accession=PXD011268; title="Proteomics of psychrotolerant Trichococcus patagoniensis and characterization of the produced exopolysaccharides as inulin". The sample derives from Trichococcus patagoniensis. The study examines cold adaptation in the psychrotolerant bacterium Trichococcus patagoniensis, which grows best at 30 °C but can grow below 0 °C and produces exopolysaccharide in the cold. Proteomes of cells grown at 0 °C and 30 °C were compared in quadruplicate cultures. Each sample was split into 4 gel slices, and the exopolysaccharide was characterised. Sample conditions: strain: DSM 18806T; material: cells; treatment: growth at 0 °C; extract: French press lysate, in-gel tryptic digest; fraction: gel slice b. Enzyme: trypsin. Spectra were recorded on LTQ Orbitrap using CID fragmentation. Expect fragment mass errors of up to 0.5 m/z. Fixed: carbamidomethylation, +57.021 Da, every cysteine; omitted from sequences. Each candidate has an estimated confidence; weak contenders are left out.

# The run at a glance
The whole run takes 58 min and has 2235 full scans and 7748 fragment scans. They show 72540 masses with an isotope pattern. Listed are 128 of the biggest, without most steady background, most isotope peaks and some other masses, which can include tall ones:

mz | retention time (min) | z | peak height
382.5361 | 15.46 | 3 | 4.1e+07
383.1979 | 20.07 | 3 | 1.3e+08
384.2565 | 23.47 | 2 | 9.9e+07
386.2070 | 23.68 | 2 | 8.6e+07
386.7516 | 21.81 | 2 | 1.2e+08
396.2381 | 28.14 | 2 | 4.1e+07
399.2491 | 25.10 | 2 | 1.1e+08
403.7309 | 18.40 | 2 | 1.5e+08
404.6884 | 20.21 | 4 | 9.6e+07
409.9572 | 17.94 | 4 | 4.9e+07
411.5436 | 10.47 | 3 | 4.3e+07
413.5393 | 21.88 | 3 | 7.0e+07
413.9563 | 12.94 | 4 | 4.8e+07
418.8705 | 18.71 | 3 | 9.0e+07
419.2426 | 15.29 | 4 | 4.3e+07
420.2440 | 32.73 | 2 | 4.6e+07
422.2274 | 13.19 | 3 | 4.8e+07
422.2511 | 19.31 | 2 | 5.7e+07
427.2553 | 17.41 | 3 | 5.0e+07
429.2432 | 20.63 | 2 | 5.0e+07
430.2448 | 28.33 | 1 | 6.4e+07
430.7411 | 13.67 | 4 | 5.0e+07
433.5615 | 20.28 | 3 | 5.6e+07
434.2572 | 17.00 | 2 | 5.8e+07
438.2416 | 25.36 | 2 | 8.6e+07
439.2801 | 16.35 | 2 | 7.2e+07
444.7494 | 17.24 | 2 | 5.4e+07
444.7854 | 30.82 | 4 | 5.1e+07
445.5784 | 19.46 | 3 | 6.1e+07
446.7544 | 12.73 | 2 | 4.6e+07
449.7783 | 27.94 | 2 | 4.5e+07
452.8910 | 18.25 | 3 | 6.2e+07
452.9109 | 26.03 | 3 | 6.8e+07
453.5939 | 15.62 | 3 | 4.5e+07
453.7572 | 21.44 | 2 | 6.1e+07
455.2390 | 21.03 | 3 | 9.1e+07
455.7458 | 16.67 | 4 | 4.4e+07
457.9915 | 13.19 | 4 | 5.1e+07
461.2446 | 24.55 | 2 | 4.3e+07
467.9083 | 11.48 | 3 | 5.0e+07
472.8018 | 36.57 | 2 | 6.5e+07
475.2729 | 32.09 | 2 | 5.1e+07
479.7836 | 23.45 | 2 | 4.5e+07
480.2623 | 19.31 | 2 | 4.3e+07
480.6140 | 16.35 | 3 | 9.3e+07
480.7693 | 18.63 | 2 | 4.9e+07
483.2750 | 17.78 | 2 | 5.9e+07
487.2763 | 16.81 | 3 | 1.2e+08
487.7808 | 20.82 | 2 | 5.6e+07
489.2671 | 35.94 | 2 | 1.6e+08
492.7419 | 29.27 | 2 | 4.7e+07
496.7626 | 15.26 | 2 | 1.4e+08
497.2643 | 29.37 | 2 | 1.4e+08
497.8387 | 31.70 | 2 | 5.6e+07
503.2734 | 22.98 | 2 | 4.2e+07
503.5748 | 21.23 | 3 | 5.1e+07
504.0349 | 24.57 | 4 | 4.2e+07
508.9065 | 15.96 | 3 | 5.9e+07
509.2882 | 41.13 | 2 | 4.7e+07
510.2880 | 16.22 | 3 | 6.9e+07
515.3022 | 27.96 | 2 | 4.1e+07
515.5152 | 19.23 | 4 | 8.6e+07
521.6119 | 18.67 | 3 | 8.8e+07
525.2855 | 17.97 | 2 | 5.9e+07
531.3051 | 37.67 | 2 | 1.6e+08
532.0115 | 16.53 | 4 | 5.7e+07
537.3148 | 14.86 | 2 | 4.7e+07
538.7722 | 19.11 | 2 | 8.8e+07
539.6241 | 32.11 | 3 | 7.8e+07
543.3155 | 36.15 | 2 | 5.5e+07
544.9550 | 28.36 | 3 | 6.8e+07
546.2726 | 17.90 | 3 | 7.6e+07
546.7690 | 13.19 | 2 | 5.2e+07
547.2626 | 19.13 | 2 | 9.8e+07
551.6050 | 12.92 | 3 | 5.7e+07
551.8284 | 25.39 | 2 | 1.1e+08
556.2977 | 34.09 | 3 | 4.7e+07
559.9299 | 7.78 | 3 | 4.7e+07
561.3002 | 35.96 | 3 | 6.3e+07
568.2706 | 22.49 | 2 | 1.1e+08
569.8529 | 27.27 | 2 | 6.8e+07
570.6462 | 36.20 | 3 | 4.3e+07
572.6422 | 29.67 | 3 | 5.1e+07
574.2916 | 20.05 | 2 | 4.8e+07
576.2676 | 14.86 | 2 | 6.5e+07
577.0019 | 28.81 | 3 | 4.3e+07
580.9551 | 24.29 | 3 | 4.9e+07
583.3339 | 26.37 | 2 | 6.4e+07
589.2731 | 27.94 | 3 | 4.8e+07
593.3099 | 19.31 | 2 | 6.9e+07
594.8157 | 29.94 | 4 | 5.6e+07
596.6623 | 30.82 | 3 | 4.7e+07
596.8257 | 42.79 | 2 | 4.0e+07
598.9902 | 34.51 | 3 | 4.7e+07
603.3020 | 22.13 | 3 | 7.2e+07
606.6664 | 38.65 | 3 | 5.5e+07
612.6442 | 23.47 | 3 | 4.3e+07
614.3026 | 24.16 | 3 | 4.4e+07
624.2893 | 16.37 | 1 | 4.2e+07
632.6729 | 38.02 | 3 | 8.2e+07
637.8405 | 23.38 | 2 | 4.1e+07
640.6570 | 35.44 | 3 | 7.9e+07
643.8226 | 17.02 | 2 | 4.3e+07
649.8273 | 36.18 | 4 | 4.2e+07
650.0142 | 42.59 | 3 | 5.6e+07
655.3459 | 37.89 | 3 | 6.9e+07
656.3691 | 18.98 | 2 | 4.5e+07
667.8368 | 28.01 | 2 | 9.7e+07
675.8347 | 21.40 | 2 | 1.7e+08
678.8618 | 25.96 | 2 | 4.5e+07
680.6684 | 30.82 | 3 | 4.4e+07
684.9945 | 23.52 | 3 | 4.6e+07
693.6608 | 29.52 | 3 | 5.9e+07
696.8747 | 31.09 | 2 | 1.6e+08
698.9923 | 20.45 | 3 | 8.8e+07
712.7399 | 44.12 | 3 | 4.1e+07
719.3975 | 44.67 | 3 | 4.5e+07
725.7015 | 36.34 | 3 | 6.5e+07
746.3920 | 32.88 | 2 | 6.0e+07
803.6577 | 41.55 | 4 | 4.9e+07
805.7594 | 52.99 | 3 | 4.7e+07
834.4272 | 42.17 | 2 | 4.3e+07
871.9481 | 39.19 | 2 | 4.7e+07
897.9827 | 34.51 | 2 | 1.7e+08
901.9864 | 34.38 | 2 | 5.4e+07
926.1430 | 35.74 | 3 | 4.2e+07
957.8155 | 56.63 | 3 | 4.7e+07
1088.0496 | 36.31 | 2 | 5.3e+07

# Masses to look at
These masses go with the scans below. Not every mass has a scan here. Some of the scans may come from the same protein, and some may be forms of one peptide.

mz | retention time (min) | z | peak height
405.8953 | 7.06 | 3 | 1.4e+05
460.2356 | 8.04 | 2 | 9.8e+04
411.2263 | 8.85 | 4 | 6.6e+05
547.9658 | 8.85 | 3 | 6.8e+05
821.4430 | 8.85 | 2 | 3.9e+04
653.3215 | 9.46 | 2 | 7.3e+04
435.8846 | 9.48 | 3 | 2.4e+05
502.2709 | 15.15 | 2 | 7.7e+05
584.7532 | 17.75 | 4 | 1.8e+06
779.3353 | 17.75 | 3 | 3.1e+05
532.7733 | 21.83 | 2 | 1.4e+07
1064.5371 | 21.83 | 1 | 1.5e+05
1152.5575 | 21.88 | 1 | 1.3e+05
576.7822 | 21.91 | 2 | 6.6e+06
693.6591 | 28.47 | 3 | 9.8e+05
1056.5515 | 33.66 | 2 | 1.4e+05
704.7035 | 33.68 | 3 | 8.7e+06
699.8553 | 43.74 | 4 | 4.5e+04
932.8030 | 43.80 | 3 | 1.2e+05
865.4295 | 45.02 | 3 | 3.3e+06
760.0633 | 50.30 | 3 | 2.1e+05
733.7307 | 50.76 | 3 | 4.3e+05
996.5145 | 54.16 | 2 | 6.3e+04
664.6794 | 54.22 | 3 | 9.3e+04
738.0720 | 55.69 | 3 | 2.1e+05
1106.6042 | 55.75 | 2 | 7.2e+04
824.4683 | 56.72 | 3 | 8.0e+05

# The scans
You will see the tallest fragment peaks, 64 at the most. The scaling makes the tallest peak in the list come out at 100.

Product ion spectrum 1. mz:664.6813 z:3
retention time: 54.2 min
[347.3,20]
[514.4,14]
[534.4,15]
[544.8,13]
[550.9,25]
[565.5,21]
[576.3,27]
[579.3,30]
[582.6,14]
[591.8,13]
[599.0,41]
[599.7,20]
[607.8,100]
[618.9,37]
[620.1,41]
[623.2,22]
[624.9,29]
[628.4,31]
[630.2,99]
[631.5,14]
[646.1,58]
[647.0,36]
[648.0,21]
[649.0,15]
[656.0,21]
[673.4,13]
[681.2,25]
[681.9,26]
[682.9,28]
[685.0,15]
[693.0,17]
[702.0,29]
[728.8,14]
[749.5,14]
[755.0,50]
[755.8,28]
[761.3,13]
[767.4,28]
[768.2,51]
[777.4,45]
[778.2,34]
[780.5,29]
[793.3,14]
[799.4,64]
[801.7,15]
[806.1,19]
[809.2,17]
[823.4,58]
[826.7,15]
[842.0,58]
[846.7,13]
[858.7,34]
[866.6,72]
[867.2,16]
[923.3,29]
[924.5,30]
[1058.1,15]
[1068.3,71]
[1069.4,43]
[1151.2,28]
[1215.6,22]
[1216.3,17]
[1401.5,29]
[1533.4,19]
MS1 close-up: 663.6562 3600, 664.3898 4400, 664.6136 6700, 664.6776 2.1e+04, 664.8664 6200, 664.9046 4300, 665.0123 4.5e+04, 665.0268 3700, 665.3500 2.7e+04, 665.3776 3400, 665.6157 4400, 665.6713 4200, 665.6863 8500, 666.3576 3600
Suggested sequence: IFYLAM[+15.9949]SPEFFGIIAEK
Chance of being right: 99%
Other possibilities: none
From: Glucose-6-phosphate 1-dehydrogenase (zwf, A0A2T5ILC9)
Peaks accounted for:
[347.3,20] (none)
[514.4,14] (none)
[534.4,15] (none)
[544.8,13] (none)
[550.9,25] (none)
[565.5,21] (none)
[576.3,27] (none)
[579.3,30] (none)
[582.6,14] (none)
[591.8,13] (none)
[599.0,41] (none)
[599.7,20] (none)
[607.8,100] (none)
[618.9,37] (y11^2+)
[620.1,41] (none)
[623.2,22] (none)
[624.9,29] (none)
[628.4,31] (none)
[630.2,99] (y6)
[631.5,14] (none)
[646.1,58] (none)
[647.0,36] (none)
[648.0,21] (none)
[649.0,15] (none)
[656.0,21] (none)
[673.4,13] (none)
[681.2,25] (none)
[681.9,26] (b11^2+)
[682.9,28] (none)
[685.0,15] (none)
[693.0,17] (y12^2+)
[702.0,29] (none)
[728.8,14] (y13^2+)
[749.5,14] (none)
[755.0,50] (b6)
[755.8,28] (none)
[761.3,13] (none)
[767.4,28] (none)
[768.2,51] (none)
[777.4,45] (y7)
[778.2,34] (none)
[780.5,29] (none)
[793.3,14] (none)
[799.4,64] (none)
[801.7,15] (none)
[806.1,19] (none)
[809.2,17] (none)
[823.4,58] (b14^2+)
[826.7,15] (none)
[842.0,58] (none)
[846.7,13] (none)
[858.7,34] (b15^2+)
[866.6,72] (y15^2+)
[867.2,16] (none)
[923.3,29] (b16^2+)
[924.5,30] (y8)
[1058.1,15] (none)
[1068.3,71] (b9)
[1069.4,43] (b9 isotope)
[1151.2,28] (none)
[1215.6,22] (b10)
[1216.3,17] (none)
[1401.5,29] (b12-H2O)
[1533.4,19] (none)

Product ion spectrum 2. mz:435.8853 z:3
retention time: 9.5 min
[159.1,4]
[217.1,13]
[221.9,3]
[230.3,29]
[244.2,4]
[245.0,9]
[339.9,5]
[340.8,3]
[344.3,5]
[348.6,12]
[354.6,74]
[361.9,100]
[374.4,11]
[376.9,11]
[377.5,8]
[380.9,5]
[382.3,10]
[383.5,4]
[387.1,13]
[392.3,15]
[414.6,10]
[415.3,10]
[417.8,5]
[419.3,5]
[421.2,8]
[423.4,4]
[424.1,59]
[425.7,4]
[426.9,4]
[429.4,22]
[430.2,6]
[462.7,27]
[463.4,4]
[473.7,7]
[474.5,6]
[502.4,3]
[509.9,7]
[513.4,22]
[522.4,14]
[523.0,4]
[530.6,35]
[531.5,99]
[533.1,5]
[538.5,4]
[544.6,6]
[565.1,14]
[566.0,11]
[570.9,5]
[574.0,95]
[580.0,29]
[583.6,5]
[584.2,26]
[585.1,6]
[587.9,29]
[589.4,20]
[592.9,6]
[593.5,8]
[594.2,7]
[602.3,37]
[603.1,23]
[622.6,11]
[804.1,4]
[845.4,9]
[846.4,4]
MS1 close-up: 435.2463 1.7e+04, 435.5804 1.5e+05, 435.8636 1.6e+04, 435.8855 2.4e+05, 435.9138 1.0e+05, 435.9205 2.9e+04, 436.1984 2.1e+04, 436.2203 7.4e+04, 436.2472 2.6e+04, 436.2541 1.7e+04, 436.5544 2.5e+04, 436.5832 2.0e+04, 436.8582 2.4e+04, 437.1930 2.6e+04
Suggested sequence: MLHSDYGKAQR
Chance of being right: 99%
Other possibilities: none
From: Superfamily II DNA/RNA helicase (C8U37_11046, A0A2T5IJX8)
Peaks accounted for:
[159.1,4] (none)
[217.1,13] (a2)
[221.9,3] (none)
[230.3,29] (none)
[244.2,4] (none)
[245.0,9] (b2)
[339.9,5] (none)
[340.8,3] (none)
[344.3,5] (none)
[348.6,12] (none)
[354.6,74] (y9^3+)
[361.9,100] (y6^2+)
[374.4,11] (b6^2+ or y3)
[376.9,11] (none)
[377.5,8] (none)
[380.9,5] (none)
[382.3,10] (b3)
[383.5,4] (none)
[387.1,13] (none)
[392.3,15] (y10^3+)
[414.6,10] (none)
[415.3,10] (none)
[417.8,5] (none)
[419.3,5] (y7^2+)
[421.2,8] (none)
[423.4,4] (none)
[424.1,59] (none)
[425.7,4] (none)
[426.9,4] (none)
[429.4,22] (none)
[430.2,6] (none)
[462.7,27] (y8^2+)
[463.4,4] (none)
[473.7,7] (none)
[474.5,6] (none)
[502.4,3] (none)
[509.9,7] (none)
[513.4,22] (none)
[522.4,14] (y9-H2O^2+)
[523.0,4] (none)
[530.6,35] (none)
[531.5,99] (y9^2+)
[533.1,5] (none)
[538.5,4] (none)
[544.6,6] (none)
[565.1,14] (none)
[566.0,11] (none)
[570.9,5] (none)
[574.0,95] (none)
[580.0,29] (none)
[583.6,5] (none)
[584.2,26] (b5)
[585.1,6] (b5 isotope)
[587.9,29] (y10^2+)
[589.4,20] (none)
[592.9,6] (none)
[593.5,8] (none)
[594.2,7] (none)
[602.3,37] (none)
[603.1,23] (none)
[622.6,11] (none)
[804.1,4] (none)
[845.4,9] (none)
[846.4,4] (none)

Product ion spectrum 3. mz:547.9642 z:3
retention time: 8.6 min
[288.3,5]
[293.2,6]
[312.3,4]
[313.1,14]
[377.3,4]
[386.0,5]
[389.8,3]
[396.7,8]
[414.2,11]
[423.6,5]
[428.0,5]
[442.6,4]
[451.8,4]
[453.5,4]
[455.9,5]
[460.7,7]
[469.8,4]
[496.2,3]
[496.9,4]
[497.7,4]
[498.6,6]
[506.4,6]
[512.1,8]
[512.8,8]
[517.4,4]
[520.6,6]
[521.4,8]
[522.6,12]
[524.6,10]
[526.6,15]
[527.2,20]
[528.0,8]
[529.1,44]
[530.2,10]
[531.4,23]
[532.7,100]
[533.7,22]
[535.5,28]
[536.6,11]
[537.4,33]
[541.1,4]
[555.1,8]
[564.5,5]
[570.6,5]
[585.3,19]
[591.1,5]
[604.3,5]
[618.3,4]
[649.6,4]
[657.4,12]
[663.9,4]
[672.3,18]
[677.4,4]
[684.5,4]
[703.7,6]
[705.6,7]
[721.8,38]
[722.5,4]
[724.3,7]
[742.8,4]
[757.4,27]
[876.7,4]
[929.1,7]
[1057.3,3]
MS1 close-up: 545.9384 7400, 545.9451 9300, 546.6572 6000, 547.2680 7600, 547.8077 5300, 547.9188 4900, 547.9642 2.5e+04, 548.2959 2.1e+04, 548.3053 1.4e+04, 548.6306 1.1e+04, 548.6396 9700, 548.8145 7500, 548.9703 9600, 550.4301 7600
Suggested sequence: KAALKEEEASPQAAAK
Chance of being right: 90%
Other possibilities: none
From: Superfamily II DNA/RNA helicase (C8U37_11046, A0A2T5IJX8)
Peaks accounted for:
[288.3,5] (none)
[293.2,6] (none)
[312.3,4] (none)
[313.1,14] (none)
[377.3,4] (none)
[386.0,5] (none)
[389.8,3] (none)
[396.7,8] (none)
[414.2,11] (none)
[423.6,5] (none)
[428.0,5] (none)
[442.6,4] (none)
[451.8,4] (none)
[453.5,4] (none)
[455.9,5] (none)
[460.7,7] (none)
[469.8,4] (none)
[496.2,3] (none)
[496.9,4] (none)
[497.7,4] (none)
[498.6,6] (none)
[506.4,6] (none)
[512.1,8] (none)
[512.8,8] (none)
[517.4,4] (none)
[520.6,6] (none)
[521.4,8] (none)
[522.6,12] (none)
[524.6,10] (none)
[526.6,15] (none)
[527.2,20] (none)
[528.0,8] (none)
[529.1,44] (b10^2+)
[530.2,10] (none)
[531.4,23] (none)
[532.7,100] (none)
[533.7,22] (none)
[535.5,28] (none)
[536.6,11] (none)
[537.4,33] (none)
[541.1,4] (none)
[555.1,8] (none)
[564.5,5] (none)
[570.6,5] (none)
[585.3,19] (y6)
[591.1,5] (none)
[604.3,5] (none)
[618.3,4] (none)
[649.6,4] (none)
[657.4,12] (none)
[663.9,4] (none)
[672.3,18] (y7)
[677.4,4] (none)
[684.5,4] (none)
[703.7,6] (none)
[705.6,7] (none)
[721.8,38] (y14^2+)
[722.5,4] (none)
[724.3,7] (none)
[742.8,4] (none)
[757.4,27] (y15^2+)
[876.7,4] (none)
[929.1,7] (none)
[1057.3,3] (none)

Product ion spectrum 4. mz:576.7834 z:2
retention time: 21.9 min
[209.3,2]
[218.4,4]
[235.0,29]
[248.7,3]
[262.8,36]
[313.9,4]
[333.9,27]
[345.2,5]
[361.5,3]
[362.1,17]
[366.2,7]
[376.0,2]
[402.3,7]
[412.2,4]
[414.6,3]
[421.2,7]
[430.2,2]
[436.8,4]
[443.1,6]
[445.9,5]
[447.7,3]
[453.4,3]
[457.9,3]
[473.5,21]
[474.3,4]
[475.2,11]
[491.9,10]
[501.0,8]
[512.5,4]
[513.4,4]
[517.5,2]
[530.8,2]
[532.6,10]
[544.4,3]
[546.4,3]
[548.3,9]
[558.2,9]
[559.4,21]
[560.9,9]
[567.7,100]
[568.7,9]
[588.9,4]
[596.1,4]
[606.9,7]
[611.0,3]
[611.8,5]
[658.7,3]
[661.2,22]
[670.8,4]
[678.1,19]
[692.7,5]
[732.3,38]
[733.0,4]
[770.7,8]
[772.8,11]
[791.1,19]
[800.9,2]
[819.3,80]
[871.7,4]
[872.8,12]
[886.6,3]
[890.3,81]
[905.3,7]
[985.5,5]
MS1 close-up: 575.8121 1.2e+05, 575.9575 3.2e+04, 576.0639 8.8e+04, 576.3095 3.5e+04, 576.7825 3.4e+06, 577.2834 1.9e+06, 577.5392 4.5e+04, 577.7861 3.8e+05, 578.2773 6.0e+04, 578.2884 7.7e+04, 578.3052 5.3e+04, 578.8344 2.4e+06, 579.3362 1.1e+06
Suggested sequence: DFASADALNTK
Chance of being right: 99%
Other possibilities: none
From: Glucose-6-phosphate 1-dehydrogenase (zwf, A0A2T5ILC9)
Peaks accounted for:
[209.3,2] (none)
[218.4,4] (none)
[235.0,29] (a2)
[248.7,3] (none)
[262.8,36] (b2)
[313.9,4] (none)
[333.9,27] (b3)
[345.2,5] (none)
[361.5,3] (none)
[362.1,17] (y3)
[366.2,7] (none)
[376.0,2] (none)
[402.3,7] (none)
[412.2,4] (none)
[414.6,3] (none)
[421.2,7] (none)
[430.2,2] (none)
[436.8,4] (none)
[443.1,6] (none)
[445.9,5] (none)
[447.7,3] (none)
[453.4,3] (none)
[457.9,3] (none)
[473.5,21] (none)
[474.3,4] (none)
[475.2,11] (y4)
[491.9,10] (b5)
[501.0,8] (none)
[512.5,4] (none)
[513.4,4] (none)
[517.5,2] (none)
[530.8,2] (none)
[532.6,10] (none)
[544.4,3] (none)
[546.4,3] (none)
[548.3,9] (none)
[558.2,9] (none)
[559.4,21] (none)
[560.9,9] (none)
[567.7,100] (p-H2O^2+)
[568.7,9] (none)
[588.9,4] (none)
[596.1,4] (none)
[606.9,7] (none)
[611.0,3] (none)
[611.8,5] (none)
[658.7,3] (none)
[661.2,22] (y6)
[670.8,4] (none)
[678.1,19] (b7)
[692.7,5] (none)
[732.3,38] (y7)
[733.0,4] (none)
[770.7,8] (none)
[772.8,11] (none)
[791.1,19] (b8)
[800.9,2] (none)
[819.3,80] (y8)
[871.7,4] (none)
[872.8,12] (none)
[886.6,3] (none)
[890.3,81] (y9)
[905.3,7] (b9)
[985.5,5] (none)

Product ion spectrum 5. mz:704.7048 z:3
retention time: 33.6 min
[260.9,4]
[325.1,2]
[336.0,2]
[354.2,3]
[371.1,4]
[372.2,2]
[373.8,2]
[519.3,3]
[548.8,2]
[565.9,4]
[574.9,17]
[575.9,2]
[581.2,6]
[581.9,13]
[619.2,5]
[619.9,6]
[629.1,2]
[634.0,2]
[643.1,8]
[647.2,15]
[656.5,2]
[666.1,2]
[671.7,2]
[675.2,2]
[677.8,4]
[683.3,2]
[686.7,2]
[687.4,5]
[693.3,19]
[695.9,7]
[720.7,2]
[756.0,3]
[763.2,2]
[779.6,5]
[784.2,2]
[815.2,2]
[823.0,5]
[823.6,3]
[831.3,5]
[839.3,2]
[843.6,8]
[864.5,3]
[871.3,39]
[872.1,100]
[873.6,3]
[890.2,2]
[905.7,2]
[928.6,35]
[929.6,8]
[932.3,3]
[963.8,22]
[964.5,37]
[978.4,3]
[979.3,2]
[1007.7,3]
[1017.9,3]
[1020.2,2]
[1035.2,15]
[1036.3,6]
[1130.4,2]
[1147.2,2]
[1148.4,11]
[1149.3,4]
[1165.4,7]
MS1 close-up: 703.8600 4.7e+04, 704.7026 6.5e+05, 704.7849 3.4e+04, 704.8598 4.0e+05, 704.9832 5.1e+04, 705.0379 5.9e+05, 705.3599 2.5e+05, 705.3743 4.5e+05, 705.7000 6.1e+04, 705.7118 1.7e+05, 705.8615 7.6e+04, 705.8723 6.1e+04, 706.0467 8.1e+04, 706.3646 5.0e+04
Suggested sequence: GQANPGM[+15.9949]VNQLLAQELEKR
Chance of being right: 90%
Other possibilities: none
From: Aspartyl/glutamyl-tRNA(Asn/Gln) amidotransferase subunit B (gatB, A0A2T5IMB8)
Peaks accounted for:
[260.9,4] (none)
[325.1,2] (none)
[336.0,2] (none)
[354.2,3] (b4-NH3)
[371.1,4] (b4)
[372.2,2] (none)
[373.8,2] (none)
[519.3,3] (none)
[548.8,2] (none)
[565.9,4] (none)
[574.9,17] (none)
[575.9,2] (none)
[581.2,6] (none)
[581.9,13] (none)
[619.2,5] (none)
[619.9,6] (none)
[629.1,2] (none)
[634.0,2] (none)
[643.1,8] (none)
[647.2,15] (b13-H2O^2+ or b13-NH3^2+)
[656.5,2] (none)
[666.1,2] (none)
[671.7,2] (none)
[675.2,2] (none)
[677.8,4] (none)
[683.3,2] (none)
[686.7,2] (none)
[687.4,5] (none)
[693.3,19] (none)
[695.9,7] (none)
[720.7,2] (none)
[756.0,3] (none)
[763.2,2] (none)
[779.6,5] (none)
[784.2,2] (none)
[815.2,2] (none)
[823.0,5] (y14^2+)
[823.6,3] (none)
[831.3,5] (none)
[839.3,2] (none)
[843.6,8] (none)
[864.5,3] (none)
[871.3,39] (y15^2+)
[872.1,100] (none)
[873.6,3] (y7)
[890.2,2] (none)
[905.7,2] (none)
[928.6,35] (y16^2+)
[929.6,8] (none)
[932.3,3] (none)
[963.8,22] (y17^2+)
[964.5,37] (none)
[978.4,3] (none)
[979.3,2] (none)
[1007.7,3] (none)
[1017.9,3] (none)
[1020.2,2] (none)
[1035.2,15] (none)
[1036.3,6] (none)
[1130.4,2] (none)
[1147.2,2] (none)
[1148.4,11] (none)
[1149.3,4] (none)
[1165.4,7] (none)

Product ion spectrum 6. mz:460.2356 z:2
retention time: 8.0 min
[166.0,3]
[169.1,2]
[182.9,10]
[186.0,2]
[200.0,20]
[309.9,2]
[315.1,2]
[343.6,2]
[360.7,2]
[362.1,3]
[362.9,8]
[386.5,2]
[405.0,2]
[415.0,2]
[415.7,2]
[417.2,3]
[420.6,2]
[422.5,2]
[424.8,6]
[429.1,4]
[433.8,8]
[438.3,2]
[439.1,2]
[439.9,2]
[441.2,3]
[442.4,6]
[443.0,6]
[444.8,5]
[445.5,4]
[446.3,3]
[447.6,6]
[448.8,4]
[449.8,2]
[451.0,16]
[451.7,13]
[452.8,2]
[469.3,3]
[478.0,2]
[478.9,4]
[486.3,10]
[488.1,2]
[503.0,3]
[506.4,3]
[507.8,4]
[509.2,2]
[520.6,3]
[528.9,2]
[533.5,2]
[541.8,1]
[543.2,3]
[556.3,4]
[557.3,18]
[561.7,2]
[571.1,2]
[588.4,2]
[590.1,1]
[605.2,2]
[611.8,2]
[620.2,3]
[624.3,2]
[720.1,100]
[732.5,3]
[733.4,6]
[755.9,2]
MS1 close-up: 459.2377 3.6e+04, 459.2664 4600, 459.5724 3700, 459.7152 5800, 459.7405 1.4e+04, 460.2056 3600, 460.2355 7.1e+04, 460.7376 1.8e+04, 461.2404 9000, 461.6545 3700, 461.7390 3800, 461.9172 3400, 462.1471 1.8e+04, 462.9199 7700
Suggested sequence: AQYAGNPAK
Chance of being right: 99%
Other possibilities: none
From: Glucose-6-phosphate 1-dehydrogenase (zwf, A0A2T5ILC9)
Peaks accounted for:
[166.0,3] (none)
[169.1,2] (none)
[182.9,10] (b2-NH3)
[186.0,2] (none)
[200.0,20] (b2)
[309.9,2] (none)
[315.1,2] (y3)
[343.6,2] (none)
[360.7,2] (none)
[362.1,3] (none)
[362.9,8] (none)
[386.5,2] (none)
[405.0,2] (none)
[415.0,2] (none)
[415.7,2] (none)
[417.2,3] (none)
[420.6,2] (none)
[422.5,2] (none)
[424.8,6] (none)
[429.1,4] (y4)
[433.8,8] (none)
[438.3,2] (none)
[439.1,2] (none)
[439.9,2] (none)
[441.2,3] (none)
[442.4,6] (none)
[443.0,6] (none)
[444.8,5] (none)
[445.5,4] (none)
[446.3,3] (none)
[447.6,6] (none)
[448.8,4] (none)
[449.8,2] (none)
[451.0,16] (p-H2O^2+)
[451.7,13] (none)
[452.8,2] (none)
[469.3,3] (none)
[478.0,2] (none)
[478.9,4] (none)
[486.3,10] (y5)
[488.1,2] (none)
[503.0,3] (none)
[506.4,3] (none)
[507.8,4] (none)
[509.2,2] (none)
[520.6,3] (none)
[528.9,2] (none)
[533.5,2] (none)
[541.8,1] (none)
[543.2,3] (none)
[556.3,4] (none)
[557.3,18] (y6)
[561.7,2] (none)
[571.1,2] (none)
[588.4,2] (none)
[590.1,1] (none)
[605.2,2] (b6)
[611.8,2] (none)
[620.2,3] (none)
[624.3,2] (none)
[720.1,100] (y7)
[732.5,3] (none)
[733.4,6] (none)
[755.9,2] (none)

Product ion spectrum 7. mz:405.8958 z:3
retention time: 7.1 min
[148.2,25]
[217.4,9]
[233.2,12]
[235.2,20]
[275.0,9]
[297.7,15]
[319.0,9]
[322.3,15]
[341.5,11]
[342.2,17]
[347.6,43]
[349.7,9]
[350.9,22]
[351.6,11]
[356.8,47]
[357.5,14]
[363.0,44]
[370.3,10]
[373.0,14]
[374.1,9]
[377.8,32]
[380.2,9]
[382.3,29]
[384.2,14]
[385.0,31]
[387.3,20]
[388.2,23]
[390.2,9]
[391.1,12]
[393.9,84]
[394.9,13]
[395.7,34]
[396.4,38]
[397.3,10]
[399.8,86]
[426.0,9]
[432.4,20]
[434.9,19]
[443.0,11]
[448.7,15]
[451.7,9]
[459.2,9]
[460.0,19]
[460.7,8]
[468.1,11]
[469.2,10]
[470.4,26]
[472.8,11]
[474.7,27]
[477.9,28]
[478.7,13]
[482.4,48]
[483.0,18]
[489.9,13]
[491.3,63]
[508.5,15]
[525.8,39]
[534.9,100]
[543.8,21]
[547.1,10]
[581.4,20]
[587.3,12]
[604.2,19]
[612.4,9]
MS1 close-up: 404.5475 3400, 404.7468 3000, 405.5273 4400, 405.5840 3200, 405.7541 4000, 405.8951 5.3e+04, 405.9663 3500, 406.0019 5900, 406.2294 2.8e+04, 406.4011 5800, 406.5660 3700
Suggested sequence: RKPTEQKLSE
Chance of being right: 99%
Other possibilities: none
From: Superfamily II DNA/RNA helicase (C8U37_11046, A0A2T5IJX8)
Peaks accounted for:
[148.2,25] (y1)
[217.4,9] (none)
[233.2,12] (none)
[235.2,20] (y2)
[275.0,9] (none)
[297.7,15] (none)
[319.0,9] (none)
[322.3,15] (none)
[341.5,11] (none)
[342.2,17] (none)
[347.6,43] (none)
[349.7,9] (none)
[350.9,22] (none)
[351.6,11] (none)
[356.8,47] (none)
[357.5,14] (none)
[363.0,44] (none)
[370.3,10] (none)
[373.0,14] (none)
[374.1,9] (none)
[377.8,32] (none)
[380.2,9] (none)
[382.3,29] (b3)
[384.2,14] (none)
[385.0,31] (none)
[387.3,20] (none)
[388.2,23] (none)
[390.2,9] (none)
[391.1,12] (none)
[393.9,84] (none)
[394.9,13] (none)
[395.7,34] (none)
[396.4,38] (none)
[397.3,10] (none)
[399.8,86] (none)
[426.0,9] (none)
[432.4,20] (none)
[434.9,19] (b7^2+)
[443.0,11] (none)
[448.7,15] (none)
[451.7,9] (none)
[459.2,9] (none)
[460.0,19] (none)
[460.7,8] (none)
[468.1,11] (none)
[469.2,10] (none)
[470.4,26] (none)
[472.8,11] (none)
[474.7,27] (none)
[477.9,28] (none)
[478.7,13] (none)
[482.4,48] (none)
[483.0,18] (none)
[489.9,13] (none)
[491.3,63] (b8^2+)
[508.5,15] (none)
[525.8,39] (none)
[534.9,100] (b9^2+)
[543.8,21] (none)
[547.1,10] (none)
[581.4,20] (none)
[587.3,12] (none)
[604.2,19] (none)
[612.4,9] (b5)

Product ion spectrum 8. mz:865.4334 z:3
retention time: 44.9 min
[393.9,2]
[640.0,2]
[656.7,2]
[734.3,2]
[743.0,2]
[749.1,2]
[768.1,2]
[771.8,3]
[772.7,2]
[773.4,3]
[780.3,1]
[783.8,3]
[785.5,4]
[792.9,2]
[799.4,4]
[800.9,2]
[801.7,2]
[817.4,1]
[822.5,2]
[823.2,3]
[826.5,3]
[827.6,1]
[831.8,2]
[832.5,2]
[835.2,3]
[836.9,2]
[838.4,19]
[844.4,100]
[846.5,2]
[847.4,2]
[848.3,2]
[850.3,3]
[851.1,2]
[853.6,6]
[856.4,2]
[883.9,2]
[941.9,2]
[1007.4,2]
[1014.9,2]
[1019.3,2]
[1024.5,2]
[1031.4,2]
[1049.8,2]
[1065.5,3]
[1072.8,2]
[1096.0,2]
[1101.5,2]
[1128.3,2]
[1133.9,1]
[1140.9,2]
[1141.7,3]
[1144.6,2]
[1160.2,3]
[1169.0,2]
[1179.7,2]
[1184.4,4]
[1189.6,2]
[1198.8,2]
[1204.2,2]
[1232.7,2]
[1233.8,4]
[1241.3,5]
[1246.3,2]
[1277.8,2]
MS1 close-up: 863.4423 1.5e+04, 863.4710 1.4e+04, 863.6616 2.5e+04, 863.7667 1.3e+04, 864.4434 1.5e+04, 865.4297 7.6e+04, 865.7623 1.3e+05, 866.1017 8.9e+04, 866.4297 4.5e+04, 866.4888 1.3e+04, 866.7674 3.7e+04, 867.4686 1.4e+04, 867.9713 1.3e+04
Suggested sequence: unassigned

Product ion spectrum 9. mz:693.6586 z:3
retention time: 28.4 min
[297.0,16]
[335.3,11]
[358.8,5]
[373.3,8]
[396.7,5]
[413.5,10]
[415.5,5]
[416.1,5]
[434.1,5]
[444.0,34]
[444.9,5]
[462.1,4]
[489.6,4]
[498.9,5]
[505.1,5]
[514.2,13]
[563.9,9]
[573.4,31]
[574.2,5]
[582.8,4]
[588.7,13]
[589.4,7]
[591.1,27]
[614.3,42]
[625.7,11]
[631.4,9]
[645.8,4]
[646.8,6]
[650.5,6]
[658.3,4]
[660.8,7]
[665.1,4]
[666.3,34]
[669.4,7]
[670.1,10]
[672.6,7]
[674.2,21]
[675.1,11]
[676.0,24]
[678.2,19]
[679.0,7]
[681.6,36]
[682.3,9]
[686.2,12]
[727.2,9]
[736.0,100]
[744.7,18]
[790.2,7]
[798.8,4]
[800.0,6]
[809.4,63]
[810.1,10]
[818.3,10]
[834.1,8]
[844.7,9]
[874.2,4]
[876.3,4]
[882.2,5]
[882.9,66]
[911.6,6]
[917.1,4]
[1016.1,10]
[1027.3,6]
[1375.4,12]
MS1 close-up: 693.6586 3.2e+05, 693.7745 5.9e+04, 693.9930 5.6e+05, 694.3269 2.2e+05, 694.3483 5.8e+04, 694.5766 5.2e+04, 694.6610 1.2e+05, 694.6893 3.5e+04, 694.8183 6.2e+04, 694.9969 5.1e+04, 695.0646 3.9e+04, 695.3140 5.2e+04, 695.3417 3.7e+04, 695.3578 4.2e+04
Suggested sequence: EGQFM[+15.9949]DQTVHGFIEAPTR
Chance of being right: 99%
Other possibilities: none
From: Superfamily II DNA/RNA helicase (C8U37_11046, A0A2T5IJX8)
Peaks accounted for:
[297.0,16] (b3-H2O)
[335.3,11] (none)
[358.8,5] (none)
[373.3,8] (y3)
[396.7,5] (none)
[413.5,10] (none)
[415.5,5] (none)
[416.1,5] (none)
[434.1,5] (none)
[444.0,34] (y4)
[444.9,5] (y4 isotope)
[462.1,4] (b4)
[489.6,4] (none)
[498.9,5] (none)
[505.1,5] (y9-H2O^2+)
[514.2,13] (y9^2+)
[563.9,9] (y10^2+)
[573.4,31] (y5)
[574.2,5] (y5 isotope)
[582.8,4] (none)
[588.7,13] (none)
[589.4,7] (none)
[591.1,27] (b5-H2O)
[614.3,42] (y11^2+)
[625.7,11] (none)
[631.4,9] (none)
[645.8,4] (none)
[646.8,6] (none)
[650.5,6] (none)
[658.3,4] (none)
[660.8,7] (none)
[665.1,4] (none)
[666.3,34] (none)
[669.4,7] (none)
[670.1,10] (none)
[672.6,7] (none)
[674.2,21] (none)
[675.1,11] (none)
[676.0,24] (none)
[678.2,19] (y12^2+)
[679.0,7] (none)
[681.6,36] (none)
[682.3,9] (none)
[686.2,12] (y6)
[727.2,9] (none)
[736.0,100] (y13^2+)
[744.7,18] (b13-H2O^2+)
[790.2,7] (none)
[798.8,4] (none)
[800.0,6] (none)
[809.4,63] (y14^2+)
[810.1,10] (none)
[818.3,10] (b14^2+)
[834.1,8] (b7-H2O)
[844.7,9] (b15-H2O^2+)
[874.2,4] (none)
[876.3,4] (none)
[882.2,5] (none)
[882.9,66] (y15^2+)
[911.6,6] (none)
[917.1,4] (none)
[1016.1,10] (none)
[1027.3,6] (y9)
[1375.4,12] (b12-H2O)

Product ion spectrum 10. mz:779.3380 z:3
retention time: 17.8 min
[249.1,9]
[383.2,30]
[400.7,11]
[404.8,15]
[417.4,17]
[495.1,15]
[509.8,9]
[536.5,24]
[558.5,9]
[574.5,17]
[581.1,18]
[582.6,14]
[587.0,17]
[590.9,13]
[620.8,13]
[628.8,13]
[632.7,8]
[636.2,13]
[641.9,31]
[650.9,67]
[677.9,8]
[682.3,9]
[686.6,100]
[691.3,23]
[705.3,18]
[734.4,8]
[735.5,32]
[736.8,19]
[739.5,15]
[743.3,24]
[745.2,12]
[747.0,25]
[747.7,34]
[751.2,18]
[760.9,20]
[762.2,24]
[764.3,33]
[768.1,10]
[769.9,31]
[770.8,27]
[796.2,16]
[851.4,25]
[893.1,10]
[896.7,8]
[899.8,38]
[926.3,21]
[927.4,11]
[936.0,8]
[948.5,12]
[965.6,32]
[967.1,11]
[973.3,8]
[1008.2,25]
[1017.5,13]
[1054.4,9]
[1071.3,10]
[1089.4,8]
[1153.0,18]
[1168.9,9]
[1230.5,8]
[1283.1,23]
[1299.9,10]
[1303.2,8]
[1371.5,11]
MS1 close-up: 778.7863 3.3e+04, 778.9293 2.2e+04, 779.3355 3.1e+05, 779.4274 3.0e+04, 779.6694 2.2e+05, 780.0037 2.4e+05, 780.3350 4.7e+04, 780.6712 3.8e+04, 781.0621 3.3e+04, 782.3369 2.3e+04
Suggested sequence: M[+15.9949]HHIYDEETQANSPEAYER
Chance of being right: 90%
Other possibilities: none
From: Glucose-6-phosphate 1-dehydrogenase (zwf, A0A2T5ILC9)
Peaks accounted for:
[249.1,9] (none)
[383.2,30] (none)
[400.7,11] (none)
[404.8,15] (none)
[417.4,17] (none)
[495.1,15] (none)
[509.8,9] (none)
[536.5,24] (b8^2+)
[558.5,9] (none)
[574.5,17] (none)
[581.1,18] (none)
[582.6,14] (y10^2+)
[587.0,17] (b9^2+)
[590.9,13] (none)
[620.8,13] (none)
[628.8,13] (none)
[632.7,8] (none)
[636.2,13] (none)
[641.9,31] (b10-H2O^2+)
[650.9,67] (b10^2+)
[677.9,8] (none)
[682.3,9] (none)
[686.6,100] (b11^2+)
[691.3,23] (none)
[705.3,18] (none)
[734.4,8] (b12-H2O^2+)
[735.5,32] (none)
[736.8,19] (none)
[739.5,15] (none)
[743.3,24] (b12^2+)
[745.2,12] (none)
[747.0,25] (none)
[747.7,34] (none)
[751.2,18] (none)
[760.9,20] (none)
[762.2,24] (y13^2+)
[764.3,33] (y6)
[768.1,10] (none)
[769.9,31] (none)
[770.8,27] (none)
[796.2,16] (none)
[851.4,25] (y7)
[893.1,10] (none)
[896.7,8] (none)
[899.8,38] (b15^2+)
[926.3,21] (b16-H2O^2+)
[927.4,11] (none)
[936.0,8] (none)
[948.5,12] (y8-NH3)
[965.6,32] (y8)
[967.1,11] (none)
[973.3,8] (none)
[1008.2,25] (none)
[1017.5,13] (none)
[1054.4,9] (none)
[1071.3,10] (b8)
[1089.4,8] (none)
[1153.0,18] (none)
[1168.9,9] (none)
[1230.5,8] (none)
[1283.1,23] (none)
[1299.9,10] (none)
[1303.2,8] (none)
[1371.5,11] (b11)

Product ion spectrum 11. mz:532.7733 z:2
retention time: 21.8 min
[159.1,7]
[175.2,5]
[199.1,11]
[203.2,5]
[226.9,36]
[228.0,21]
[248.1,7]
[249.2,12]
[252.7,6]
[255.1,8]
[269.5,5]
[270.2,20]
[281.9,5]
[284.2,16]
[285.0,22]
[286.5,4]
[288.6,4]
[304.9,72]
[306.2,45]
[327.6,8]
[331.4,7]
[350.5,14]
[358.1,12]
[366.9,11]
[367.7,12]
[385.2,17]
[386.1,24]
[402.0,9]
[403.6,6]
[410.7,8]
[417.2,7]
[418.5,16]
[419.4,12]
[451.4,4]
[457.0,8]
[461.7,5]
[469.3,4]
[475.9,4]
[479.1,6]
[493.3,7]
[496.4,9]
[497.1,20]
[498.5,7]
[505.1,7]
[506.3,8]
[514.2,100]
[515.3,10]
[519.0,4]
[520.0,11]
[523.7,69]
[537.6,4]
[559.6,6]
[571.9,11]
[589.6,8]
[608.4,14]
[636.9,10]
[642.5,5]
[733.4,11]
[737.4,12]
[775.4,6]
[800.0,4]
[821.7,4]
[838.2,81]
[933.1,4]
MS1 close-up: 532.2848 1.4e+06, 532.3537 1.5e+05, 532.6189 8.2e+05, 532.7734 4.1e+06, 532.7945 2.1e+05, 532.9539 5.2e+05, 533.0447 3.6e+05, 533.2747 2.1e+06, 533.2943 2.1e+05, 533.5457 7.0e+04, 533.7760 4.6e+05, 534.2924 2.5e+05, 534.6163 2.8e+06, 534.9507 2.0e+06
Suggested sequence: LITEDGFNR
Chance of being right: 98%
Other possibilities: none
From: Glucose-6-phosphate 1-dehydrogenase (zwf, A0A2T5ILC9)
Peaks accounted for:
[159.1,7] (none)
[175.2,5] (y1)
[199.1,11] (a2)
[203.2,5] (none)
[226.9,36] (b2)
[228.0,21] (none)
[248.1,7] (none)
[249.2,12] (none)
[252.7,6] (none)
[255.1,8] (none)
[269.5,5] (none)
[270.2,20] (none)
[281.9,5] (none)
[284.2,16] (none)
[285.0,22] (none)
[286.5,4] (none)
[288.6,4] (none)
[304.9,72] (y5^2+)
[306.2,45] (none)
[327.6,8] (none)
[331.4,7] (none)
[350.5,14] (none)
[358.1,12] (none)
[366.9,11] (none)
[367.7,12] (none)
[385.2,17] (none)
[386.1,24] (none)
[402.0,9] (none)
[403.6,6] (none)
[410.7,8] (none)
[417.2,7] (none)
[418.5,16] (none)
[419.4,12] (none)
[451.4,4] (none)
[457.0,8] (none)
[461.7,5] (none)
[469.3,4] (none)
[475.9,4] (none)
[479.1,6] (none)
[493.3,7] (y4)
[496.4,9] (none)
[497.1,20] (none)
[498.5,7] (none)
[505.1,7] (none)
[506.3,8] (none)
[514.2,100] (none)
[515.3,10] (none)
[519.0,4] (none)
[520.0,11] (none)
[523.7,69] (p-H2O^2+)
[537.6,4] (none)
[559.6,6] (none)
[571.9,11] (none)
[589.6,8] (none)
[608.4,14] (y5)
[636.9,10] (none)
[642.5,5] (none)
[733.4,11] (none)
[737.4,12] (y6)
[775.4,6] (none)
[800.0,4] (none)
[821.7,4] (none)
[838.2,81] (y7)
[933.1,4] (none)

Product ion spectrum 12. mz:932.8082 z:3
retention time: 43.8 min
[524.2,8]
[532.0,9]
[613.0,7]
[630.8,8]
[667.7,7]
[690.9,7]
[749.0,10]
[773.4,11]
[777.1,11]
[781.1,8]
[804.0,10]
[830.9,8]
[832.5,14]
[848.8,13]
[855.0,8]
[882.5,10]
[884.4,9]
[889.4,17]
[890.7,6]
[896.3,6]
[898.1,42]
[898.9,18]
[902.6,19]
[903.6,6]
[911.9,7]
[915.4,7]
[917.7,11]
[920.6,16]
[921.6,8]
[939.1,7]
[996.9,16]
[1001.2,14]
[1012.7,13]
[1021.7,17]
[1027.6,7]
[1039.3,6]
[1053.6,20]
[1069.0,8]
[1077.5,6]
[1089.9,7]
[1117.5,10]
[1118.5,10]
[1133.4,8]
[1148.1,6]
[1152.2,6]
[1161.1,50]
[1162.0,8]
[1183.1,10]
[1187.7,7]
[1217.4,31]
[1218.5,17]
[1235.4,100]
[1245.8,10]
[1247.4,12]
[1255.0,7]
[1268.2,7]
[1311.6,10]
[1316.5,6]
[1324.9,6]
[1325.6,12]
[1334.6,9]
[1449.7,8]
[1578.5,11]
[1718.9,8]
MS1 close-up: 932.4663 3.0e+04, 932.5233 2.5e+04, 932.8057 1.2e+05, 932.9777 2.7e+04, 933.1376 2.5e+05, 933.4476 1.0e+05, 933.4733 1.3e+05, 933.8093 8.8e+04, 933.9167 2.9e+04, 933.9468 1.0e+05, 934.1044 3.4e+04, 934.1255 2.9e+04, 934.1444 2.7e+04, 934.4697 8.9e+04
Suggested sequence: AYQISQLDNPIGHDGWVEIEVEGVK
Chance of being right: 99%
Other possibilities: none
From: Aspartyl/glutamyl-tRNA(Asn/Gln) amidotransferase subunit B (gatB, A0A2T5IMB8)
Peaks accounted for:
[524.2,8] (none)
[532.0,9] (none)
[613.0,7] (none)
[630.8,8] (none)
[667.7,7] (none)
[690.9,7] (none)
[749.0,10] (y13^2+)
[773.4,11] (y7)
[777.1,11] (b14^2+ or y14^2+)
[781.1,8] (none)
[804.0,10] (none)
[830.9,8] (none)
[832.5,14] (none)
[848.8,13] (none)
[855.0,8] (y23^3+)
[882.5,10] (y16^2+)
[884.4,9] (y8-H2O)
[889.4,17] (b16-H2O^2+)
[890.7,6] (none)
[896.3,6] (none)
[898.1,42] (b16^2+)
[898.9,18] (none)
[902.6,19] (none)
[903.6,6] (none)
[911.9,7] (none)
[915.4,7] (none)
[917.7,11] (none)
[920.6,16] (none)
[921.6,8] (none)
[939.1,7] (none)
[996.9,16] (y18^2+)
[1001.2,14] (y9)
[1012.7,13] (b18^2+)
[1021.7,17] (none)
[1027.6,7] (none)
[1039.3,6] (none)
[1053.6,20] (y19^2+)
[1069.0,8] (b19^2+)
[1077.5,6] (none)
[1089.9,7] (none)
[1117.5,10] (y20^2+)
[1118.5,10] (none)
[1133.4,8] (b20^2+)
[1148.1,6] (none)
[1152.2,6] (none)
[1161.1,50] (y21^2+)
[1162.0,8] (none)
[1183.1,10] (b21^2+)
[1187.7,7] (y10)
[1217.4,31] (y22^2+)
[1218.5,17] (none)
[1235.4,100] (none)
[1245.8,10] (none)
[1247.4,12] (b22^2+)
[1255.0,7] (none)
[1268.2,7] (none)
[1311.6,10] (none)
[1316.5,6] (b24-H2O^2+)
[1324.9,6] (none)
[1325.6,12] (b24^2+)
[1334.6,9] (none)
[1449.7,8] (none)
[1578.5,11] (none)
[1718.9,8] (none)

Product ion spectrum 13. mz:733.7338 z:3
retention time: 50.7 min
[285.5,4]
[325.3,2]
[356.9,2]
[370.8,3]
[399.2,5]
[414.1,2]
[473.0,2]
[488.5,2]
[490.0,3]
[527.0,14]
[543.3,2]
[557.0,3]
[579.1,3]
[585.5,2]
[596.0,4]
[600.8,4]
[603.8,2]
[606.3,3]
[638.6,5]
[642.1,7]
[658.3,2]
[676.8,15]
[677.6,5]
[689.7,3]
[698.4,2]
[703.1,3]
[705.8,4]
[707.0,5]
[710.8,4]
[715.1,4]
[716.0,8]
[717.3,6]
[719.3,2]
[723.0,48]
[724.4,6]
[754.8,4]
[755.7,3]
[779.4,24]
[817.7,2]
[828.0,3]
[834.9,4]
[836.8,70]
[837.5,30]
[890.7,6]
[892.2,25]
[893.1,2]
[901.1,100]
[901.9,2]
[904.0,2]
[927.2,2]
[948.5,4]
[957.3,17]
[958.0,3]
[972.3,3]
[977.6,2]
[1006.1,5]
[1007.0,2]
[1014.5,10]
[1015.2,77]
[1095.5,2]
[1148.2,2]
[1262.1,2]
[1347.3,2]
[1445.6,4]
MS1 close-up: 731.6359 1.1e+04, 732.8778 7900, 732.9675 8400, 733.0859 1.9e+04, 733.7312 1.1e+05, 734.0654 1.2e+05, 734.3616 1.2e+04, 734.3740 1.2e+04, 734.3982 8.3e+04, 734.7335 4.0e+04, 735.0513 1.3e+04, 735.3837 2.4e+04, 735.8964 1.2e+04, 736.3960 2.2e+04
Suggested sequence: GIDIQDLPYVIHYDLPLSK
Chance of being right: 99%
Other possibilities: none
From: Superfamily II DNA/RNA helicase (C8U37_11046, A0A2T5IJX8)
Peaks accounted for:
[285.5,4] (none)
[325.3,2] (none)
[356.9,2] (none)
[370.8,3] (none)
[399.2,5] (b4)
[414.1,2] (none)
[473.0,2] (none)
[488.5,2] (none)
[490.0,3] (none)
[527.0,14] (b5)
[543.3,2] (y9^2+)
[557.0,3] (none)
[579.1,3] (none)
[585.5,2] (none)
[596.0,4] (none)
[600.8,4] (none)
[603.8,2] (none)
[606.3,3] (none)
[638.6,5] (none)
[642.1,7] (b6)
[658.3,2] (none)
[676.8,15] (y17^3+)
[677.6,5] (none)
[689.7,3] (none)
[698.4,2] (none)
[703.1,3] (none)
[705.8,4] (none)
[707.0,5] (none)
[710.8,4] (none)
[715.1,4] (none)
[716.0,8] (none)
[717.3,6] (none)
[719.3,2] (none)
[723.0,48] (y12^2+)
[724.4,6] (none)
[754.8,4] (none)
[755.7,3] (none)
[779.4,24] (y13^2+)
[817.7,2] (none)
[828.0,3] (none)
[834.9,4] (none)
[836.8,70] (y14^2+)
[837.5,30] (none)
[890.7,6] (none)
[892.2,25] (y15-H2O^2+ or y15-NH3^2+)
[893.1,2] (none)
[901.1,100] (y15^2+)
[901.9,2] (none)
[904.0,2] (none)
[927.2,2] (none)
[948.5,4] (none)
[957.3,17] (y16^2+)
[958.0,3] (none)
[972.3,3] (y8)
[977.6,2] (none)
[1006.1,5] (none)
[1007.0,2] (none)
[1014.5,10] (none)
[1015.2,77] (y17^2+ or b9)
[1095.5,2] (none)
[1148.2,2] (none)
[1262.1,2] (none)
[1347.3,2] (none)
[1445.6,4] (none)

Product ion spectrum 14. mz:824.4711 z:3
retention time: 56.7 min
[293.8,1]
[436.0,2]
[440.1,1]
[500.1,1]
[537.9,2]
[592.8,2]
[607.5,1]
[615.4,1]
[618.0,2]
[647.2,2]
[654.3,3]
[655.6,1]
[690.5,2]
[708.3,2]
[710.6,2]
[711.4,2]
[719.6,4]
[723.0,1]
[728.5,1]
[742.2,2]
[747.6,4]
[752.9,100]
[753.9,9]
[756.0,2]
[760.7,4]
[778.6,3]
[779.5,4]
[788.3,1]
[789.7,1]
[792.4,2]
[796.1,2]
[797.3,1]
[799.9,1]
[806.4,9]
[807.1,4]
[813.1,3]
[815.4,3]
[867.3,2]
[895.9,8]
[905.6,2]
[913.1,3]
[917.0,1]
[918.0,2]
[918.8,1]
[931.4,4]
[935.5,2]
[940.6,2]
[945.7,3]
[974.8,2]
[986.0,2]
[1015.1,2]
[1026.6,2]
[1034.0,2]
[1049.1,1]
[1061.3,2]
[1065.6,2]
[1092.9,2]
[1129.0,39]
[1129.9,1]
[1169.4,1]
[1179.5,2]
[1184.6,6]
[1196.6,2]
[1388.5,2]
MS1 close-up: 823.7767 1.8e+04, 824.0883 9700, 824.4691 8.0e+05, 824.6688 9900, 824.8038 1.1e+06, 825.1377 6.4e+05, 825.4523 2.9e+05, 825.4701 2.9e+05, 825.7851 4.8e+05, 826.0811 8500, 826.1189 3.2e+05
Suggested sequence: LTPANLAGMITLIEDGTISTKIAK
Chance of being right: 90%
Other possibilities: none
From: Aspartyl/glutamyl-tRNA(Asn/Gln) amidotransferase subunit B (gatB, A0A2T5IMB8)
Peaks accounted for:
[293.8,1] (none)
[436.0,2] (none)
[440.1,1] (none)
[500.1,1] (none)
[537.9,2] (none)
[592.8,2] (none)
[607.5,1] (none)
[615.4,1] (none)
[618.0,2] (none)
[647.2,2] (y6)
[654.3,3] (none)
[655.6,1] (none)
[690.5,2] (none)
[708.3,2] (none)
[710.6,2] (none)
[711.4,2] (none)
[719.6,4] (none)
[723.0,1] (none)
[728.5,1] (none)
[742.2,2] (none)
[747.6,4] (none)
[752.9,100] (y22^3+)
[753.9,9] (none)
[756.0,2] (none)
[760.7,4] (none)
[778.6,3] (none)
[779.5,4] (none)
[788.3,1] (none)
[789.7,1] (none)
[792.4,2] (none)
[796.1,2] (none)
[797.3,1] (none)
[799.9,1] (none)
[806.4,9] (none)
[807.1,4] (none)
[813.1,3] (none)
[815.4,3] (none)
[867.3,2] (none)
[895.9,8] (y17^2+)
[905.6,2] (none)
[913.1,3] (b18^2+)
[917.0,1] (none)
[918.0,2] (none)
[918.8,1] (none)
[931.4,4] (y18^2+)
[935.5,2] (none)
[940.6,2] (none)
[945.7,3] (none)
[974.8,2] (none)
[986.0,2] (none)
[1015.1,2] (none)
[1026.6,2] (none)
[1034.0,2] (none)
[1049.1,1] (none)
[1061.3,2] (none)
[1065.6,2] (none)
[1092.9,2] (none)
[1129.0,39] (y22^2+)
[1129.9,1] (none)
[1169.4,1] (none)
[1179.5,2] (none)
[1184.6,6] (none)
[1196.6,2] (b12)
[1388.5,2] (none)

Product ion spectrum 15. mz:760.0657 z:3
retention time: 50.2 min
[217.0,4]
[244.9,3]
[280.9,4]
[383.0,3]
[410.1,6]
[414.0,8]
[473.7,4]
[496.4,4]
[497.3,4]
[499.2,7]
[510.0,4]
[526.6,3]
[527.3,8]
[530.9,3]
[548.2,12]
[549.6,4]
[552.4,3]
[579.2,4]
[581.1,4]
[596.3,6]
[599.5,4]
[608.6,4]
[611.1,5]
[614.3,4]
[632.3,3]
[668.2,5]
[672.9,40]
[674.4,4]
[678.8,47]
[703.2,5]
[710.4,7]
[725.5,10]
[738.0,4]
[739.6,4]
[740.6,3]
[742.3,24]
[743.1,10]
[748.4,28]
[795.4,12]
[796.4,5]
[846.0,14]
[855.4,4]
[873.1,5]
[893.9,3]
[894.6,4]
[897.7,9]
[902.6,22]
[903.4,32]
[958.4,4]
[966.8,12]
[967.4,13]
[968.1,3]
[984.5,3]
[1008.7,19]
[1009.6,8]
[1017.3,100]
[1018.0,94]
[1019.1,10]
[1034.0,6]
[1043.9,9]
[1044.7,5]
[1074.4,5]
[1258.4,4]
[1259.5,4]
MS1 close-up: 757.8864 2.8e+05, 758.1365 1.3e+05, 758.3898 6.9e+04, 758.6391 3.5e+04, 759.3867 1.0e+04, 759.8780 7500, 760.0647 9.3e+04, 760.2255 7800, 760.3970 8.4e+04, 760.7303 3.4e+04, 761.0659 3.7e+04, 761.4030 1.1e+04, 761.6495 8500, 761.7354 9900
Suggested sequence: MITQNTALFTIFGATGDLAHR
Chance of being right: 99%
Other possibilities: none
From: Glucose-6-phosphate 1-dehydrogenase (zwf, A0A2T5ILC9)
Peaks accounted for:
[217.0,4] (none)
[244.9,3] (none)
[280.9,4] (none)
[383.0,3] (none)
[410.1,6] (none)
[414.0,8] (none)
[473.7,4] (none)
[496.4,4] (y4)
[497.3,4] (none)
[499.2,7] (none)
[510.0,4] (none)
[526.6,3] (none)
[527.3,8] (none)
[530.9,3] (none)
[548.2,12] (none)
[549.6,4] (none)
[552.4,3] (none)
[579.2,4] (none)
[581.1,4] (none)
[596.3,6] (none)
[599.5,4] (none)
[608.6,4] (none)
[611.1,5] (none)
[614.3,4] (none)
[632.3,3] (none)
[668.2,5] (y6)
[672.9,40] (y19-H2O^3+)
[674.4,4] (none)
[678.8,47] (y19^3+)
[703.2,5] (none)
[710.4,7] (none)
[725.5,10] (none)
[738.0,4] (none)
[739.6,4] (none)
[740.6,3] (none)
[742.3,24] (b7-H2O)
[743.1,10] (none)
[748.4,28] (none)
[795.4,12] (y15^2+)
[796.4,5] (none)
[846.0,14] (y16^2+)
[855.4,4] (b8-H2O)
[873.1,5] (none)
[893.9,3] (none)
[894.6,4] (none)
[897.7,9] (y9)
[902.6,22] (none)
[903.4,32] (y17^2+)
[958.4,4] (none)
[966.8,12] (none)
[967.4,13] (y18^2+)
[968.1,3] (none)
[984.5,3] (none)
[1008.7,19] (y19-H2O^2+)
[1009.6,8] (none)
[1017.3,100] (y19^2+)
[1018.0,94] (none)
[1019.1,10] (none)
[1034.0,6] (none)
[1043.9,9] (b20-H2O^2+ or b20-NH3^2+)
[1044.7,5] (none)
[1074.4,5] (none)
[1258.4,4] (none)
[1259.5,4] (none)

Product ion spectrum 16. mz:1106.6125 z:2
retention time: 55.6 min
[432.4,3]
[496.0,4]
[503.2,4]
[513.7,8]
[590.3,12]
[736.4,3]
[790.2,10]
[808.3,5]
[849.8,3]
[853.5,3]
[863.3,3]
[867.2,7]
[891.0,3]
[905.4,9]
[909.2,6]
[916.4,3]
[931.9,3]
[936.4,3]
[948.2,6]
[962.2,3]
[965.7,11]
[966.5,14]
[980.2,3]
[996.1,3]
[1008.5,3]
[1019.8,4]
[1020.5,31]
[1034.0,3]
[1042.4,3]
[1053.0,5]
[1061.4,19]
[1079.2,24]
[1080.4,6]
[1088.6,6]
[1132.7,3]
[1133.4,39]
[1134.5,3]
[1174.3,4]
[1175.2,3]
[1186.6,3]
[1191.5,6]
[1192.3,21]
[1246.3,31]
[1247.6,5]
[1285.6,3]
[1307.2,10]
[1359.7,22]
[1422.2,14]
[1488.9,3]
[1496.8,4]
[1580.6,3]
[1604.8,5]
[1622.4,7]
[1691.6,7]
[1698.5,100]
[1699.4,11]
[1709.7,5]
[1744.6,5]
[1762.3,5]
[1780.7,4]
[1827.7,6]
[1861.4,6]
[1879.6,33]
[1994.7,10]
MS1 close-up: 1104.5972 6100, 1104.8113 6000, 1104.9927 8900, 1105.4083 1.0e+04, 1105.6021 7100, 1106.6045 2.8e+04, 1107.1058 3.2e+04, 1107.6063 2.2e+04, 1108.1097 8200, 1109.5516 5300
Suggested sequence: ALVTEPELLILDDSLSAVDAK
Chance of being right: 99%
Other possibilities: none
From: ATP-binding cassette subfamily B protein (C8U37_10919, A0A2T5IKA6)
Peaks accounted for:
[432.4,3] (none)
[496.0,4] (b5-H2O)
[503.2,4] (y5)
[513.7,8] (none)
[590.3,12] (y6)
[736.4,3] (none)
[790.2,10] (y8)
[808.3,5] (none)
[849.8,3] (y16^2+)
[853.5,3] (b8)
[863.3,3] (none)
[867.2,7] (none)
[891.0,3] (none)
[905.4,9] (y9)
[909.2,6] (none)
[916.4,3] (none)
[931.9,3] (none)
[936.4,3] (none)
[948.2,6] (b9-H2O)
[962.2,3] (none)
[965.7,11] (none)
[966.5,14] (b9)
[980.2,3] (none)
[996.1,3] (none)
[1008.5,3] (none)
[1019.8,4] (none)
[1020.5,31] (y10)
[1034.0,3] (none)
[1042.4,3] (none)
[1053.0,5] (none)
[1061.4,19] (b10-H2O)
[1079.2,24] (b10)
[1080.4,6] (b10 isotope)
[1088.6,6] (none)
[1132.7,3] (none)
[1133.4,39] (y11)
[1134.5,3] (y11 isotope)
[1174.3,4] (none)
[1175.2,3] (none)
[1186.6,3] (none)
[1191.5,6] (none)
[1192.3,21] (b11)
[1246.3,31] (y12)
[1247.6,5] (none)
[1285.6,3] (none)
[1307.2,10] (none)
[1359.7,22] (y13)
[1422.2,14] (none)
[1488.9,3] (none)
[1496.8,4] (none)
[1580.6,3] (none)
[1604.8,5] (b15-H2O)
[1622.4,7] (none)
[1691.6,7] (b16-H2O)
[1698.5,100] (y16)
[1699.4,11] (y16 isotope)
[1709.7,5] (b16)
[1744.6,5] (none)
[1762.3,5] (none)
[1780.7,4] (b17)
[1827.7,6] (y17)
[1861.4,6] (none)
[1879.6,33] (b18)
[1994.7,10] (b19)

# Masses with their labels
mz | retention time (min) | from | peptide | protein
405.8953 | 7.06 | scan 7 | RKPTEQKLSE | Superfamily II DNA/RNA helicase (A0A2T5IJX8)
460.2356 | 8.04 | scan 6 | AQYAGNPAK | zwf
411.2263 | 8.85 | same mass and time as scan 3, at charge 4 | KAALKEEEASPQAAAK | Superfamily II DNA/RNA helicase (A0A2T5IJX8)
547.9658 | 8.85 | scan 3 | KAALKEEEASPQAAAK | Superfamily II DNA/RNA helicase (A0A2T5IJX8)
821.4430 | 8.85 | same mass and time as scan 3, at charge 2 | KAALKEEEASPQAAAK | Superfamily II DNA/RNA helicase (A0A2T5IJX8)
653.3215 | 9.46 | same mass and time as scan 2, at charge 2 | MLHSDYGKAQR | Superfamily II DNA/RNA helicase (A0A2T5IJX8)
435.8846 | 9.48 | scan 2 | MLHSDYGKAQR | Superfamily II DNA/RNA helicase (A0A2T5IJX8)
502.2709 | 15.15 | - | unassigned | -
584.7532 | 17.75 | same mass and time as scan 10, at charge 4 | M[+15.9949]HHIYDEETQANSPEAYER | zwf
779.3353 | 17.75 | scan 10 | M[+15.9949]HHIYDEETQANSPEAYER | zwf
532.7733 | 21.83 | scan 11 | LITEDGFNR | zwf
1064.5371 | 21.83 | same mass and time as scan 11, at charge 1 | LITEDGFNR | zwf
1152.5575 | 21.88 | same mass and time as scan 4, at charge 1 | DFASADALNTK | zwf
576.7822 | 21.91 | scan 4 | DFASADALNTK | zwf
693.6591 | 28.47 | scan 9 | EGQFM[+15.9949]DQTVHGFIEAPTR | Superfamily II DNA/RNA helicase (A0A2T5IJX8)
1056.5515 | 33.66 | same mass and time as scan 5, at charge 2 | GQANPGM[+15.9949]VNQLLAQELEKR | gatB
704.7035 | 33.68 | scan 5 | GQANPGM[+15.9949]VNQLLAQELEKR | gatB
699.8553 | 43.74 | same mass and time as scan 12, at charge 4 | AYQISQLDNPIGHDGWVEIEVEGVK | gatB
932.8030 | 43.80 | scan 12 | AYQISQLDNPIGHDGWVEIEVEGVK | gatB
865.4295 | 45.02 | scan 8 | unassigned | -
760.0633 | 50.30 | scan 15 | MITQNTALFTIFGATGDLAHR | zwf
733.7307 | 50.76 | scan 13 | GIDIQDLPYVIHYDLPLSK | Superfamily II DNA/RNA helicase (A0A2T5IJX8)
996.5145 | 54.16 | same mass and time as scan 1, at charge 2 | IFYLAM[+15.9949]SPEFFGIIAEK | zwf
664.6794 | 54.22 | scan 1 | IFYLAM[+15.9949]SPEFFGIIAEK | zwf
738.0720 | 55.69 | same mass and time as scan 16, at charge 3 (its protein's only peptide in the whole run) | ALVTEPELLILDDSLSAVDAK | ATP-binding cassette subfamily B protein (A0A2T5IKA6) (rests on one peptide)
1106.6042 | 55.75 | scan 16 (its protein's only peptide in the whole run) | ALVTEPELLILDDSLSAVDAK | ATP-binding cassette subfamily B protein (A0A2T5IKA6) (rests on one peptide)
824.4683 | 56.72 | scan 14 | LTPANLAGMITLIEDGTISTKIAK | gatB

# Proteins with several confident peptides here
- Scans 1, 4, 6, 10, 11 and 15: 6 peptides of Glucose-6-phosphate 1-dehydrogenase (zwf, A0A2T5ILC9). These scans cover residues 1-21, 114-130, 136-144, 154-164, 289-297 and 405-423 of its 506 residues.
- Scans 2, 3, 7, 9 and 13: 5 peptides of Superfamily II DNA/RNA helicase (C8U37_11046, A0A2T5IJX8). These scans cover residues 204-221, 264-274, 298-316, 397-412 and 431-440 of its 440 residues.
- Scans 5, 12 and 14: 3 peptides of Aspartyl/glutamyl-tRNA(Asn/Gln) amidotransferase subunit B (gatB, A0A2T5IMB8). These scans cover residues 89-113, 365-388 and 458-476 of its 476 residues.